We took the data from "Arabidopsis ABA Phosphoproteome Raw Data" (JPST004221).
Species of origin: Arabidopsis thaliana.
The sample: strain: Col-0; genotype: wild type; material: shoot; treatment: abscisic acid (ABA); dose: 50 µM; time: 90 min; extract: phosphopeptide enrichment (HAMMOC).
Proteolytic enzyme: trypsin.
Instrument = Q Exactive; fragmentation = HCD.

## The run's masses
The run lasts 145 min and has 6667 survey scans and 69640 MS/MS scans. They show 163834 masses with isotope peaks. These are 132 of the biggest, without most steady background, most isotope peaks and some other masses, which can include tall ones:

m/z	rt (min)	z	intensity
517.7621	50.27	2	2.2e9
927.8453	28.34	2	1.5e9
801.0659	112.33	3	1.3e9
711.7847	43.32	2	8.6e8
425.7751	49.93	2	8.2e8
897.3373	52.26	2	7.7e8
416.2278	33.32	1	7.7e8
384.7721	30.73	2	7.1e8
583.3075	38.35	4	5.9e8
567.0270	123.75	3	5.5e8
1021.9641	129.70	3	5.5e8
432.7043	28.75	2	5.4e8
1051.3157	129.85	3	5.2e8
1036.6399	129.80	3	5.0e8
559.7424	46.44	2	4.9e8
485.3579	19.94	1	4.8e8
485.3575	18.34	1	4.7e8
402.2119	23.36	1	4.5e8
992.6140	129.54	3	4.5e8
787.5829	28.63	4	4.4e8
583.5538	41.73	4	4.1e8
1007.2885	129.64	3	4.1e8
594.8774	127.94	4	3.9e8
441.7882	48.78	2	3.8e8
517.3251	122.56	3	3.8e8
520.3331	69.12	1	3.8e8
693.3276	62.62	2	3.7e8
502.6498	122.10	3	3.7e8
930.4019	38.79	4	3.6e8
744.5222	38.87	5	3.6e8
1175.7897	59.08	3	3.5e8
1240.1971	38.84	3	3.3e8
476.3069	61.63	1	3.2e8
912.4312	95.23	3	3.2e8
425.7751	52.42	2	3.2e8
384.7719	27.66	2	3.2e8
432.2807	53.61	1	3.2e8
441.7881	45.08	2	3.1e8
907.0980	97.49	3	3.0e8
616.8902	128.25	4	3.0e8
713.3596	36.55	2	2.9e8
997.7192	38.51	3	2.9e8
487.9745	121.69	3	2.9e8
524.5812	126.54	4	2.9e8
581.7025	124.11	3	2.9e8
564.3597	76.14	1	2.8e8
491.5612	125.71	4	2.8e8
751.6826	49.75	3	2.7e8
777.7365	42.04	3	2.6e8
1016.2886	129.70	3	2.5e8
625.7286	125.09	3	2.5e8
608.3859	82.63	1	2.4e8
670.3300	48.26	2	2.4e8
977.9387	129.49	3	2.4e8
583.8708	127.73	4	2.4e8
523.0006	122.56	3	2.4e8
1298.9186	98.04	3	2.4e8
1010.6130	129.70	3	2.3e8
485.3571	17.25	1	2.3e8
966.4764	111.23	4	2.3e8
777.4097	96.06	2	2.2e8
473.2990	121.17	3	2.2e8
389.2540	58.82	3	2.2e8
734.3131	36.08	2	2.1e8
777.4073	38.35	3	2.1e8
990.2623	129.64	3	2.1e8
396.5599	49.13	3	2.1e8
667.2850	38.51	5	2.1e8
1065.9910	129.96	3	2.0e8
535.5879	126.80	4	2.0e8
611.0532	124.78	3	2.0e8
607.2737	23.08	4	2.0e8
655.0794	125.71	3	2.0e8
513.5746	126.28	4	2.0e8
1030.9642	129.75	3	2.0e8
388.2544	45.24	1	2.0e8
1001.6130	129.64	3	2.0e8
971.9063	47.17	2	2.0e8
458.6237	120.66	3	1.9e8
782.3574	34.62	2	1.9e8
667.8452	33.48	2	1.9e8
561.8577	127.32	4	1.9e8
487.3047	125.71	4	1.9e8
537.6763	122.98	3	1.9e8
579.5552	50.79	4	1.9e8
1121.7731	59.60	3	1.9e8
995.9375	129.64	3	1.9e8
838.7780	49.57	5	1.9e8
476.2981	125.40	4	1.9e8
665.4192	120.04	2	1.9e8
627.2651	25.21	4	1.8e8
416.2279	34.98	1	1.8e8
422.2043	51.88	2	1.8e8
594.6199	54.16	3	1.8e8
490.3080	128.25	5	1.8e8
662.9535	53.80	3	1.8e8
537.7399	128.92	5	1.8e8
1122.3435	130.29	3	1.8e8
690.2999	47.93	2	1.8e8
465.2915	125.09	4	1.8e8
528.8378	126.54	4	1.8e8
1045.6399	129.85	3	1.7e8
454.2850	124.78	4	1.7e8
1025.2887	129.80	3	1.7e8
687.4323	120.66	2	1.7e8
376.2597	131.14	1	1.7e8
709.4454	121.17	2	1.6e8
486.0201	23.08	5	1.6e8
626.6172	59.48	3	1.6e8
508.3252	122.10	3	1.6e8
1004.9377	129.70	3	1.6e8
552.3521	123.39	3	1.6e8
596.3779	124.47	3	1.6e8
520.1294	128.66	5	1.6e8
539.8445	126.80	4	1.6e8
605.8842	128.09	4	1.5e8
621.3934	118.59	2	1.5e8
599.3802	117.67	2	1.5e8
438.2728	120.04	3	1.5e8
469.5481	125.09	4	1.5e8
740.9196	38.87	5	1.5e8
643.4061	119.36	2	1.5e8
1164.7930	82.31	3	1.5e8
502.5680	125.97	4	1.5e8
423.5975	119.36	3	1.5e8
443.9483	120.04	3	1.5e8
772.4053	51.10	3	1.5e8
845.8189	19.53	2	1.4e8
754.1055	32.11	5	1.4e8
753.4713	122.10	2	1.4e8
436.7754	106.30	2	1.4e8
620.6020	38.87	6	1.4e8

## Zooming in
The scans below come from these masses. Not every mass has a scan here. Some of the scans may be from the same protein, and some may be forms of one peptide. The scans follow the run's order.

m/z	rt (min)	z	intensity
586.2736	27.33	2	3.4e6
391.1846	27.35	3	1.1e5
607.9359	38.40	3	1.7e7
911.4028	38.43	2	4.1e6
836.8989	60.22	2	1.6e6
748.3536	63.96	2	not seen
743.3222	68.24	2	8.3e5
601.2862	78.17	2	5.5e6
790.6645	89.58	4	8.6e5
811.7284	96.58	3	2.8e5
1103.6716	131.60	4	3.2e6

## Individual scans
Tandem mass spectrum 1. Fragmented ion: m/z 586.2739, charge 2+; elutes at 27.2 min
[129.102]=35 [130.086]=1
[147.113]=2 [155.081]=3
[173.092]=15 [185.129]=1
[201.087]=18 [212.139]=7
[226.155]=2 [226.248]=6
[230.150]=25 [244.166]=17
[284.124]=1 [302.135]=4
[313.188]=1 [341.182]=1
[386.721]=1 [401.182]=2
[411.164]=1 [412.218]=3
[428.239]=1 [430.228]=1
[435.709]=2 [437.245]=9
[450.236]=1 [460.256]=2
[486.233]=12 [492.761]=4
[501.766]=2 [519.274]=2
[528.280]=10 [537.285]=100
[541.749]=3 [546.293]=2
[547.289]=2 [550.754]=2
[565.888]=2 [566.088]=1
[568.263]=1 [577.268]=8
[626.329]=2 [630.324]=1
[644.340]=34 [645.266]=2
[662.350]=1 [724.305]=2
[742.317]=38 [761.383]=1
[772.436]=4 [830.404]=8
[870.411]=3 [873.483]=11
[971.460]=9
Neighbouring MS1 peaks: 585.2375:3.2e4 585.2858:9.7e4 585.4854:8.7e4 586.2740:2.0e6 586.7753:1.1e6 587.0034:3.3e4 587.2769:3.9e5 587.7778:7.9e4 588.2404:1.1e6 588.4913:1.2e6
Potential peptides:
  AETKPSFS(ph)PK, near certain
Labelled peaks:
  147.113 y1
  244.166 y2
  411.164 y3
  645.266 y5
  742.317 y6
  870.411 y7
  435.709 y7^2+
  971.460 y8
  486.233 y8^2+
  550.754 y9^2+
  201.087 b2
  302.135 b3
  430.228 b4
  761.383 b7
  129.102 y1-18
  130.086 y1-17
  226.155 y2-18
  313.188 y3-98
  460.256 y4-98
  547.289 y5-98
  644.340 y6-98
  724.305 y6-18
  772.436 y7-98
  386.721 y7-98^2+
  873.483 y8-98
  437.245 y8-98^2+
  501.766 y9-98^2+
  541.749 y9-18^2+
  284.124 b3-18
  412.218 b4-18
  830.404 b8-98
  173.092 a2
  537.285 precursor-98^2+
  577.268 precursor-18^2+
  212.139 internal TK-18
  230.150 internal TK

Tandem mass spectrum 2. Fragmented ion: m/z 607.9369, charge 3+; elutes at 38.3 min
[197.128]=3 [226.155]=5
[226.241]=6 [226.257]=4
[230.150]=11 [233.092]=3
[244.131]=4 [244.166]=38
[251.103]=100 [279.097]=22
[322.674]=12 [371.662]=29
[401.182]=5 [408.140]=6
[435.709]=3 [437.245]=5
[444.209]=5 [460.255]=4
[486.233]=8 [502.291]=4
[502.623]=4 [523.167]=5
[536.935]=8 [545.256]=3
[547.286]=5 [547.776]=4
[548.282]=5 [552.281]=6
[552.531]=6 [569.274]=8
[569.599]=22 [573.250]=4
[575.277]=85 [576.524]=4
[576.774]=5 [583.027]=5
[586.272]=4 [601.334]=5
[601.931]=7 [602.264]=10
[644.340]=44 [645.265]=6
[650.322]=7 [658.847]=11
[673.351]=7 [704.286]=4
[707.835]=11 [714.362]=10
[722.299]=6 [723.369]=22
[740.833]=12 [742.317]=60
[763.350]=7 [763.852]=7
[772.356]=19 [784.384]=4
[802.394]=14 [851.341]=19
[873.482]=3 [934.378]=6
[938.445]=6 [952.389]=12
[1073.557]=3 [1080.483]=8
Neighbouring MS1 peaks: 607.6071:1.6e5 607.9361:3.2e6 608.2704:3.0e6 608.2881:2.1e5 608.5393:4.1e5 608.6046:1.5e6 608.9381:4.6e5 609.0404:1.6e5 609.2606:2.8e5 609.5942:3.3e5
Compared with scan 1, this peptide measures about 650.26 Da heavier. Recurring here: scan 1's y2, y5, y6, y7^2+ and y8^2+. Moved by the same mass: that scan's b2 to 851.341 (b7 here), b3 to 952.389 (b8 here), b4 to 1080.483 (b9 here).
Potential peptides:
  DYEDKAETKPSFS(ph)PK, very likely
Labelled peaks:
  244.166 y2
  645.265 y5
  742.317 y6
  371.662 y6^2+
  435.709 y7^2+
  486.233 y8^2+
  586.272 y10^2+
  650.322 y11^2+
  707.835 y12^2+
  772.356 y13^2+
  279.097 b2
  408.140 b3
  523.167 b4
  722.299 b6
  851.341 b7
  952.389 b8
  1080.483 b9
  226.155 y2-18
  460.255 y4-98
  547.286 y5-98
  644.340 y6-98
  322.674 y6-98^2+
  873.482 y8-98
  437.245 y8-98^2+
  1073.557 y10-98
  601.334 y11-98^2+
  658.847 y12-98^2+
  723.369 y13-98^2+
  763.350 y13-18^2+
  704.286 b6-18
  934.378 b8-18
  740.833 b13-98^2+
  251.103 a2
  575.277 precursor-98^3+
  601.931 precursor-18^3+
  602.264 precursor-17^3+
  230.150 internal TK
  244.131 internal DK
  444.209 internal EDKA
  763.852 y13-18^2+ iso1

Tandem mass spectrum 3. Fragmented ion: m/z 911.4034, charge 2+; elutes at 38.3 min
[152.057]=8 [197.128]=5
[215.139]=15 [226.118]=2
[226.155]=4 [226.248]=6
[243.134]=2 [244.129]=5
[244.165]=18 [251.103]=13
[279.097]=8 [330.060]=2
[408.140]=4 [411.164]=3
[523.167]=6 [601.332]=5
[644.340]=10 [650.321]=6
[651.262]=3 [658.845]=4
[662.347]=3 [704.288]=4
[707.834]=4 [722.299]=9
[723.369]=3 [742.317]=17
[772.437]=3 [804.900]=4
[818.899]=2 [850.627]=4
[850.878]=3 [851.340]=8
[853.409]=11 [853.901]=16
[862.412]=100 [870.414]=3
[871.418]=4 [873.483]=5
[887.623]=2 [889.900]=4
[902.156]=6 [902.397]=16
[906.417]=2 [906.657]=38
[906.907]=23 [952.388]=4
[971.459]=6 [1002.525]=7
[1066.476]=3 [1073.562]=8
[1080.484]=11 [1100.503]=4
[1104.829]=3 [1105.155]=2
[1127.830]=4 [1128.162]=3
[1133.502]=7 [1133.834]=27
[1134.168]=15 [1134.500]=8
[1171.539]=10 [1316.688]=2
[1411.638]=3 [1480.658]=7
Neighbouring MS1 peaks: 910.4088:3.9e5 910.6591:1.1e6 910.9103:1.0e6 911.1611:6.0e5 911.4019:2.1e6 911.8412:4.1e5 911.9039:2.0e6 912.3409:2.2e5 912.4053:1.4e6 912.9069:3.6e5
Same neutral mass as scan 2, at another charge and at about the same time. The peaks in common include scan 2's b6, b7, b8, b9, y2, y6, y11^2+ and y12^2+.
Potential peptides:
  DYEDKAETKPSFS(ph)PK, near certain
Labelled peaks:
  244.165 y2
  411.164 y3
  742.317 y6
  870.414 y7
  971.459 y8
  1100.503 y9
  1171.539 y10
  650.321 y11^2+
  707.834 y12^2+
  279.097 b2
  408.140 b3
  523.167 b4
  651.262 b5
  722.299 b6
  851.340 b7
  952.388 b8
  1080.484 b9
  1411.638 b12
  226.155 y2-18
  644.340 y6-98
  772.437 y7-98
  873.483 y8-98
  1002.525 y9-98
  1073.562 y10-98
  601.332 y11-98^2+
  1316.688 y12-98
  658.845 y12-98^2+
  723.369 y13-98^2+
  804.900 y14-98^2+
  704.288 b6-18
  1480.658 b13-98
  251.103 a2
  862.412 precursor-98^2+
  902.397 precursor-18^2+
  244.129 internal DK

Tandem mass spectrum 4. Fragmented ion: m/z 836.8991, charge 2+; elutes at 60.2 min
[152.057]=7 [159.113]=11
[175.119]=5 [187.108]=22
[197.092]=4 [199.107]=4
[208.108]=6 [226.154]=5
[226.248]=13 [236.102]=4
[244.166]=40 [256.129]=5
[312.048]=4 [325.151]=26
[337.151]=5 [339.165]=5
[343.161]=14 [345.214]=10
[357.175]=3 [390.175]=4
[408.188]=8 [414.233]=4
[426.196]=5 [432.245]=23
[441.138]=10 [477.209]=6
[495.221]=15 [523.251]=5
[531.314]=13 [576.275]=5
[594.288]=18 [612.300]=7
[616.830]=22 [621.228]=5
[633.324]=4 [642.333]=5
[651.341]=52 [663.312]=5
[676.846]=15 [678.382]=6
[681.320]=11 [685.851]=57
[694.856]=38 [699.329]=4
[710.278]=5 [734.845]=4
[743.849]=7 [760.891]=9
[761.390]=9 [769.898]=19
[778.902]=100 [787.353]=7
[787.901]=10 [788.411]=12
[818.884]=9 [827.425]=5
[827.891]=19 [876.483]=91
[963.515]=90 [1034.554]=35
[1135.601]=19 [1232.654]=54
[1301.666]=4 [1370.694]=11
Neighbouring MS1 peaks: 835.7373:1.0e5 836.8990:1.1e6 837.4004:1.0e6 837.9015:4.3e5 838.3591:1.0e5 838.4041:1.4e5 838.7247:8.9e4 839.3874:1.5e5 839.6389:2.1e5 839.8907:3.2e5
Potential peptides:
  VSSS(ph)PTASPTFVSTPK, near certain
Labelled peaks:
  244.166 y2
  345.214 y3
  432.245 y4
  531.314 y5
  678.382 y6
  876.483 y8
  963.515 y9
  1034.554 y10
  1135.601 y11
  1232.654 y12
  616.830 y12^2+
  743.849 y14^2+
  187.108 b2
  441.138 b4
  710.278 b7
  226.154 y2-18
  414.233 y4-18
  1301.666 y13-98
  651.341 y13-98^2+
  694.856 y14-98^2+
  734.845 y14-18^2+
  256.129 b3-18
  343.161 b4-98
  621.228 b6-18
  612.300 b7-98
  699.329 b8-98
  159.113 a2
  787.901 precursor-98^2+
  827.891 precursor-18^2+
  199.107 internal PT
  357.175 internal PTAS
  633.324 internal PTFVST

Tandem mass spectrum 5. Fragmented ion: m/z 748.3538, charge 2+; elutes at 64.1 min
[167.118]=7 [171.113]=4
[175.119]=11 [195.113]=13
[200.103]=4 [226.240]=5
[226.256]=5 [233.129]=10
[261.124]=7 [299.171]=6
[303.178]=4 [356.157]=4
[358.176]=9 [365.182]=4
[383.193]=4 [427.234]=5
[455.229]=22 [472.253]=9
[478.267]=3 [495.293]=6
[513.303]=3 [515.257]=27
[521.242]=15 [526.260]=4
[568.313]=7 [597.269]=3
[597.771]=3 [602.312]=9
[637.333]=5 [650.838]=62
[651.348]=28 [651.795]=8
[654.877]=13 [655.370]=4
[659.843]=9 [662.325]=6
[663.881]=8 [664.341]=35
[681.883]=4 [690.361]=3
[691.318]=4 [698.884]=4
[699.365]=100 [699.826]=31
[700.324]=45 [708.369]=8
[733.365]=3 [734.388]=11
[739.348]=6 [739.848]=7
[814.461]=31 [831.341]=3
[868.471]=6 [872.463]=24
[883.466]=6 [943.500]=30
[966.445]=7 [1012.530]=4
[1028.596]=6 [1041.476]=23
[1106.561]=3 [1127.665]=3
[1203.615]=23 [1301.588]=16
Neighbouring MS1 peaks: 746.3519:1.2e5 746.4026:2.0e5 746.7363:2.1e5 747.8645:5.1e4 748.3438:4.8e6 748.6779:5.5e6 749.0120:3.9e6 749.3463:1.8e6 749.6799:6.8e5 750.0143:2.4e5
Potential peptides:
  AVSQS(ph)APLFPENR, very likely
  AVS(ph)QSAPLFPENR, long shot
Positional isomers that this scan does not fully resolve.
Labelled peaks, taking the likeliest candidate:
  175.119 y1
  515.257 y4
  662.325 y5
  872.463 y7
  943.500 y8
  472.253 y8^2+
  171.113 b2
  1012.530 y9-98
  455.229 b5-98
  526.260 b6-98
  883.466 b9-98
  699.365 precursor-98^2+
  739.348 precursor-18^2+
  739.848 precursor-18^2+ iso1

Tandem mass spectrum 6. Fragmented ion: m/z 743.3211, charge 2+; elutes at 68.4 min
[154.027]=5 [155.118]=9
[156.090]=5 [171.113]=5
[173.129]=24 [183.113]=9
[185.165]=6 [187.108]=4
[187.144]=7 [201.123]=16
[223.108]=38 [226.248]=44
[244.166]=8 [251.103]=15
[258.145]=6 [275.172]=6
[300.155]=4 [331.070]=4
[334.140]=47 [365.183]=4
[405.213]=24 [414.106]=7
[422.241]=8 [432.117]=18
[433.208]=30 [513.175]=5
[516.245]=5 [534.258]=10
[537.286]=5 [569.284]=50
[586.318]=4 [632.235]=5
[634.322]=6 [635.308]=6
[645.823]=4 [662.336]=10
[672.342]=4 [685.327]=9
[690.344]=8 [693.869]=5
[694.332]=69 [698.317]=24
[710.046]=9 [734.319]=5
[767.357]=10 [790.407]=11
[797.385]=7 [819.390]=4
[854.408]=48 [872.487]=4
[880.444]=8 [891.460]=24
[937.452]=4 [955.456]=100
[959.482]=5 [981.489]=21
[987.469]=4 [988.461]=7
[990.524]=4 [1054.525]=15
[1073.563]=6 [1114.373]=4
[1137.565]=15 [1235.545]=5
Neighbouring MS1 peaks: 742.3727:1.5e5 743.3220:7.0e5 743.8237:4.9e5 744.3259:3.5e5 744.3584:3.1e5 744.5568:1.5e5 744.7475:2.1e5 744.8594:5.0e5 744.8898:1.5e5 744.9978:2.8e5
Potential peptides:
  SYT(ph)VTGVEM(ox)FQK, very likely
  S(ph)YTVTGVEM(ox)FQK, long shot
Positional isomers that this scan does not fully resolve.
Labelled peaks, taking the likeliest candidate:
  275.172 y2
  422.241 y3
  698.317 y5
  797.385 y6
  854.408 y7
  955.456 y8
  1054.525 y9
  1235.545 y10
  251.103 b2
  432.117 b3
  632.235 b5
  258.145 y2-17
  405.213 y3-17
  634.322 y5-64
  790.407 y7-64
  891.460 y8-64
  937.452 y8-18
  990.524 y9-64
  1137.565 y10-98
  334.140 b3-98
  414.106 b3-18
  433.208 b4-98
  513.175 b4-18
  534.258 b5-98
  690.344 b7-98
  819.390 b8-98
  223.108 a2
  694.332 precursor-98^2+
  734.319 precursor-18^2+
  173.129 internal VT-28
  183.113 internal VT-18
  201.123 internal VT

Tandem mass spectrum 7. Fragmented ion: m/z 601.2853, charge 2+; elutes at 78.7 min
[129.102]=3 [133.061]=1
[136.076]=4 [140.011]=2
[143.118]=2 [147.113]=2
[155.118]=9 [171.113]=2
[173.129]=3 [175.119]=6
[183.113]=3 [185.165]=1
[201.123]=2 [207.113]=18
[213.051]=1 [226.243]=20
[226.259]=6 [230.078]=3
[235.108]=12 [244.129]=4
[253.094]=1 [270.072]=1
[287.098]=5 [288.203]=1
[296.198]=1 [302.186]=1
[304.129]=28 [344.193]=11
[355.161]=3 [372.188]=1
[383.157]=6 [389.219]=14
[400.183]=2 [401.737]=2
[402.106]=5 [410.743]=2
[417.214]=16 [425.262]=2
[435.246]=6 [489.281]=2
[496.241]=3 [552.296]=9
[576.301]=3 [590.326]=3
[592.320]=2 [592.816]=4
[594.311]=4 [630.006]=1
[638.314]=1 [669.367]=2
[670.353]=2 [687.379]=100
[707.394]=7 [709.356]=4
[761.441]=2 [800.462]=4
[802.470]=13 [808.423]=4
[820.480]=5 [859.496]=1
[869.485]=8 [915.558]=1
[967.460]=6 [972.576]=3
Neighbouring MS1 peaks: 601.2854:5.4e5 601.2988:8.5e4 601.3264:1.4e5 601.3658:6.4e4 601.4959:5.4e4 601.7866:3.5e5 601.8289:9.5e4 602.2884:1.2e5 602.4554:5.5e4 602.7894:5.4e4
Potential peptides:
  SFS(ph)IPTSNLR, near certain
Labelled peaks:
  175.119 y1
  288.203 y2
  489.281 y4
  590.326 y5
  687.379 y6
  344.193 y6^2+
  800.462 y7
  967.460 y8
  235.108 b2
  402.106 b3
  669.367 y6-18
  670.353 y6-17
  869.485 y8-98
  435.246 y8-98^2+
  304.129 b3-98
  417.214 b4-98
  207.113 a2
  552.296 precursor-98^2+
  400.183 internal PTSN

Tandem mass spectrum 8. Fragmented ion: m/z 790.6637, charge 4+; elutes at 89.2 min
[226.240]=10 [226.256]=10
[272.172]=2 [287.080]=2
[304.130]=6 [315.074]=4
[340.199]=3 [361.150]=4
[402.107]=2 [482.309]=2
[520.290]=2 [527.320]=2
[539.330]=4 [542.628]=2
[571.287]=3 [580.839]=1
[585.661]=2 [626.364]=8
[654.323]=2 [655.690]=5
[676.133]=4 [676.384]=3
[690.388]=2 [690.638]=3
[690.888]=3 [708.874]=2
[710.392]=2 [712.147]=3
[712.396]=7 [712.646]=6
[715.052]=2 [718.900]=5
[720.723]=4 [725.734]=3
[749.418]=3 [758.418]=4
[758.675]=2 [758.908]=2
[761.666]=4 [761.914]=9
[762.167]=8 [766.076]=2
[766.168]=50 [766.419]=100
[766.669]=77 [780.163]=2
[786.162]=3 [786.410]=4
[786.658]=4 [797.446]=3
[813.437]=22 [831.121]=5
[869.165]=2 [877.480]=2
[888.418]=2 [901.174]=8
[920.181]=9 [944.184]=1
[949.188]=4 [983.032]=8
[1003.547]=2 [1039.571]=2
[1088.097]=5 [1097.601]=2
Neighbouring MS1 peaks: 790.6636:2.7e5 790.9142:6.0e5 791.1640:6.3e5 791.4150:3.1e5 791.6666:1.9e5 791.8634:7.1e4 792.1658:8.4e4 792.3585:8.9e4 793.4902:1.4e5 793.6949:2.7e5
Potential peptides:
  S(ph)FSGPLTSKPLPNKPLSTTSHLYSGPIPR, likely
  SFS(ph)GPLTSKPLPNKPLSTTSHLYSGPIPR, long shot
Positional isomers that this scan does not fully resolve.
Labelled peaks, taking the likeliest candidate:
  272.172 y2
  482.309 y4
  539.330 y5
  626.364 y6
  1039.571 y9
  520.290 y9^2+
  813.437 y15^2+
  542.628 y15^3+
  877.480 y16^2+
  983.032 y18^2+
  655.690 y18^3+
  1088.097 y20^2+
  725.734 y20^3+
  797.446 y22^3+
  831.121 y23^3+
  901.174 y25^3+
  920.181 y26^3+
  690.388 y26^4+
  949.188 y27^3+
  712.147 y27^4+
  315.074 b2
  402.107 b3
  304.130 b3-98
  361.150 b4-98
  571.287 b6-98
  1097.601 b11-98
  718.900 b14-98^2+
  287.080 a2
  766.168 precursor-98^4+
  786.162 precursor-18^4+
  786.410 precursor-17^4+
  340.199 internal PNK
  527.320 internal PLTSK
  690.638 y26^4+ iso1
  690.888 y26^4+ iso2
  712.396 y27^4+ iso1
  712.646 y27^4+ iso2
  766.419 precursor-98^4+ iso1
  766.669 precursor-98^4+ iso2
  786.658 precursor-17^4+ iso1

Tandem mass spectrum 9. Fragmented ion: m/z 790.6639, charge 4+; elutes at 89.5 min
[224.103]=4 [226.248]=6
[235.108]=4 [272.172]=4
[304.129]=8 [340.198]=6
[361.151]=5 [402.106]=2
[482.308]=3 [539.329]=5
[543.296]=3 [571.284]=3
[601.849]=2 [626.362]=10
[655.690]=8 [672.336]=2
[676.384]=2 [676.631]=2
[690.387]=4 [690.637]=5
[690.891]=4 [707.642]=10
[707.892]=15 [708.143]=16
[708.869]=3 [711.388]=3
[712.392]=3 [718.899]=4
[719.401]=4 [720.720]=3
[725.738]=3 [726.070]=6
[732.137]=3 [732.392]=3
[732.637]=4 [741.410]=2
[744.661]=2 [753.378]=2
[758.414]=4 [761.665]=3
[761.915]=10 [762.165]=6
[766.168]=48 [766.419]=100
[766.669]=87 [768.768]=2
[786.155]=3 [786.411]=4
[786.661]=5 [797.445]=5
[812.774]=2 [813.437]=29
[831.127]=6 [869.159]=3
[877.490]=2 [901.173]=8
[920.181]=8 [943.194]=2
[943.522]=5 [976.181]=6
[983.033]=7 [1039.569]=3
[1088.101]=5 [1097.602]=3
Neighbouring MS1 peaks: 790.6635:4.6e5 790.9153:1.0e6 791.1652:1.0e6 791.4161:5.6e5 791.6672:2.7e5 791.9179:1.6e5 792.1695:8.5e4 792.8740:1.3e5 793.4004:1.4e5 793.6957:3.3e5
Potential peptides:
  SFS(ph)GPLTSKPLPNKPLSTTSHLYSGPIPR, likely
  S(ph)FSGPLTSKPLPNKPLSTTSHLYSGPIPR, long shot
Positional isomers that this scan does not fully resolve.
Labelled peaks, taking the likeliest candidate:
  272.172 y2
  482.308 y4
  539.329 y5
  626.362 y6
  1039.569 y9
  813.437 y15^2+
  877.490 y16^2+
  983.033 y18^2+
  655.690 y18^3+
  1088.101 y20^2+
  725.738 y20^3+
  797.445 y22^3+
  831.127 y23^3+
  901.173 y25^3+
  920.181 y26^3+
  690.387 y26^4+
  732.137 y27^4+
  235.108 b2
  402.106 b3
  753.378 b21^3+
  304.129 b3-98
  361.151 b4-98
  571.284 b6-98
  672.336 b7-98
  1097.602 b11-98
  718.899 b14-98^2+
  766.168 precursor-98^4+
  786.155 precursor-18^4+
  786.411 precursor-17^4+
  340.198 internal PNK
  690.637 y26^4+ iso1
  690.891 y26^4+ iso2
  719.401 b14-98^2+ iso1
  726.070 y20^3+ iso1
  732.392 y27^4+ iso1
  732.637 y27^4+ iso2
  766.419 precursor-98^4+ iso1
  766.669 precursor-98^4+ iso2
  786.661 precursor-17^4+ iso1

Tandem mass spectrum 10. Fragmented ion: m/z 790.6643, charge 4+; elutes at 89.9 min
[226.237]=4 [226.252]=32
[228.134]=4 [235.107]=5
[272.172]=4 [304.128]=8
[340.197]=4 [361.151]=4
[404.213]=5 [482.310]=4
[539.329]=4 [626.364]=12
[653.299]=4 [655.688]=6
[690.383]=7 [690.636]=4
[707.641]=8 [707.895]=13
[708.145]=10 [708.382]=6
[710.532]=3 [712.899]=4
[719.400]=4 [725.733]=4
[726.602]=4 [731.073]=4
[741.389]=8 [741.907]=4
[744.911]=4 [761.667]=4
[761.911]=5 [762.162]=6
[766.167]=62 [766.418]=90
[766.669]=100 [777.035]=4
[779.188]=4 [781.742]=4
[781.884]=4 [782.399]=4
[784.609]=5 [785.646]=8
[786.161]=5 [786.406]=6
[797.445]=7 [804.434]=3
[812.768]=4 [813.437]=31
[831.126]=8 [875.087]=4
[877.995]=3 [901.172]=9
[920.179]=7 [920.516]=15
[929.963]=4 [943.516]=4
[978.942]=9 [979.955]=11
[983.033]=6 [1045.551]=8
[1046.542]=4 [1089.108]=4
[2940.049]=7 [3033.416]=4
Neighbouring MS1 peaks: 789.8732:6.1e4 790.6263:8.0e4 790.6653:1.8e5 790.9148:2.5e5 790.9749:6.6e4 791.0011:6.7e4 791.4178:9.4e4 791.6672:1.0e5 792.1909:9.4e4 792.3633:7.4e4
Potential peptides:
  SFS(ph)GPLTSKPLPNKPLSTTSHLYSGPIPR, toss-up
  SFSGPLTS(ph)KPLPNKPLSTTSHLYSGPIPR, long shot
  SFSGPLT(ph)SKPLPNKPLSTTSHLYSGPIPR, long shot
Positional isomers that this scan does not fully resolve.
Labelled peaks, taking the likeliest candidate:
  272.172 y2
  482.310 y4
  539.329 y5
  626.364 y6
  813.437 y15^2+
  983.033 y18^2+
  655.688 y18^3+
  725.733 y20^3+
  797.445 y22^3+
  831.126 y23^3+
  901.172 y25^3+
  920.179 y26^3+
  690.383 y26^4+
  235.107 b2
  804.434 y15-18^2+
  304.128 b3-98
  361.151 b4-98
  766.167 precursor-98^4+
  786.161 precursor-18^4+
  786.406 precursor-17^4+
  340.197 internal PNK
  690.636 y26^4+ iso1
  766.418 precursor-98^4+ iso1
  766.669 precursor-98^4+ iso2
  920.516 y26^3+ iso1

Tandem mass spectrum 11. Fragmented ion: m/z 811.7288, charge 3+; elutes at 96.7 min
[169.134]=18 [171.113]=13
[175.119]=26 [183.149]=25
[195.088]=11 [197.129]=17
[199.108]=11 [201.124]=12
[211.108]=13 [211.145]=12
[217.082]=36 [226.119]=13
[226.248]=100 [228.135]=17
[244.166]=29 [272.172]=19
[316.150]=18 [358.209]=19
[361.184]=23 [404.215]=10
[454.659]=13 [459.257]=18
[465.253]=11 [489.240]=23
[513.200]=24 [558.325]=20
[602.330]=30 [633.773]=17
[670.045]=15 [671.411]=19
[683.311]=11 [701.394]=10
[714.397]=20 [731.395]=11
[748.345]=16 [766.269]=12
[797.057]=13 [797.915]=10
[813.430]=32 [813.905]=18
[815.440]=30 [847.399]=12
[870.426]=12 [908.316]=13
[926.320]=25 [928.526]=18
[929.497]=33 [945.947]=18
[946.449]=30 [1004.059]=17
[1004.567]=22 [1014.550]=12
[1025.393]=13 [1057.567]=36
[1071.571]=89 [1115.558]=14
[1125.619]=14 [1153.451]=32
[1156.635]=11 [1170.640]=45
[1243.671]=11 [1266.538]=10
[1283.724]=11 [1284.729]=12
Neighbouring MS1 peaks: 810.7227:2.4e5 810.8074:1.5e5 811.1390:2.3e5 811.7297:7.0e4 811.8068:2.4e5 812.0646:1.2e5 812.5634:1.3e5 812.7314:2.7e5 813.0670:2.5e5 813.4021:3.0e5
Potential peptides: not identified

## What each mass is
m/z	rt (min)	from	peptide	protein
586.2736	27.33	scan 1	AETKPSFS(ph)PK	TDX
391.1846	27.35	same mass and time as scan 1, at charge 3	AETKPSFS(ph)PK	TDX
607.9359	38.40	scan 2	DYEDKAETKPSFS(ph)PK	TDX
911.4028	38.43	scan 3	DYEDKAETKPSFS(ph)PK	TDX
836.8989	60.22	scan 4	VSSS(ph)PTASPTFVSTPK	At2g33490
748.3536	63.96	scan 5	AVSQS(ph)APLFPENR (site uncertain)	At2g33490
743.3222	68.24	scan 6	SYT(ph)VTGVEM(ox)FQK (site uncertain)	TUFA
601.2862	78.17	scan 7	SFS(ph)IPTSNLR	At2g33490
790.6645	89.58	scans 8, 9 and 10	SFS(ph)GPLTSKPLPNKPLSTTSHLYSGPIPR (site uncertain)	At2g33490
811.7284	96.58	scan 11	unlabelled	-
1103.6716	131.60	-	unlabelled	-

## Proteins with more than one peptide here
- Scans 1, 2 and 3: 2 peptides of TPR repeat-containing thioredoxin TDX (TDX, Q8VWG7). These scans cover residues 52-66 of its 380 residues.
- Scans 4, 5, 7, 8, 9 and 10: 4 peptides of Uncharacterized protein At2g33490 (At2g33490, O22799). These scans cover residues 327-339, 454-482, 491-506 and 562-571 of its 623 residues.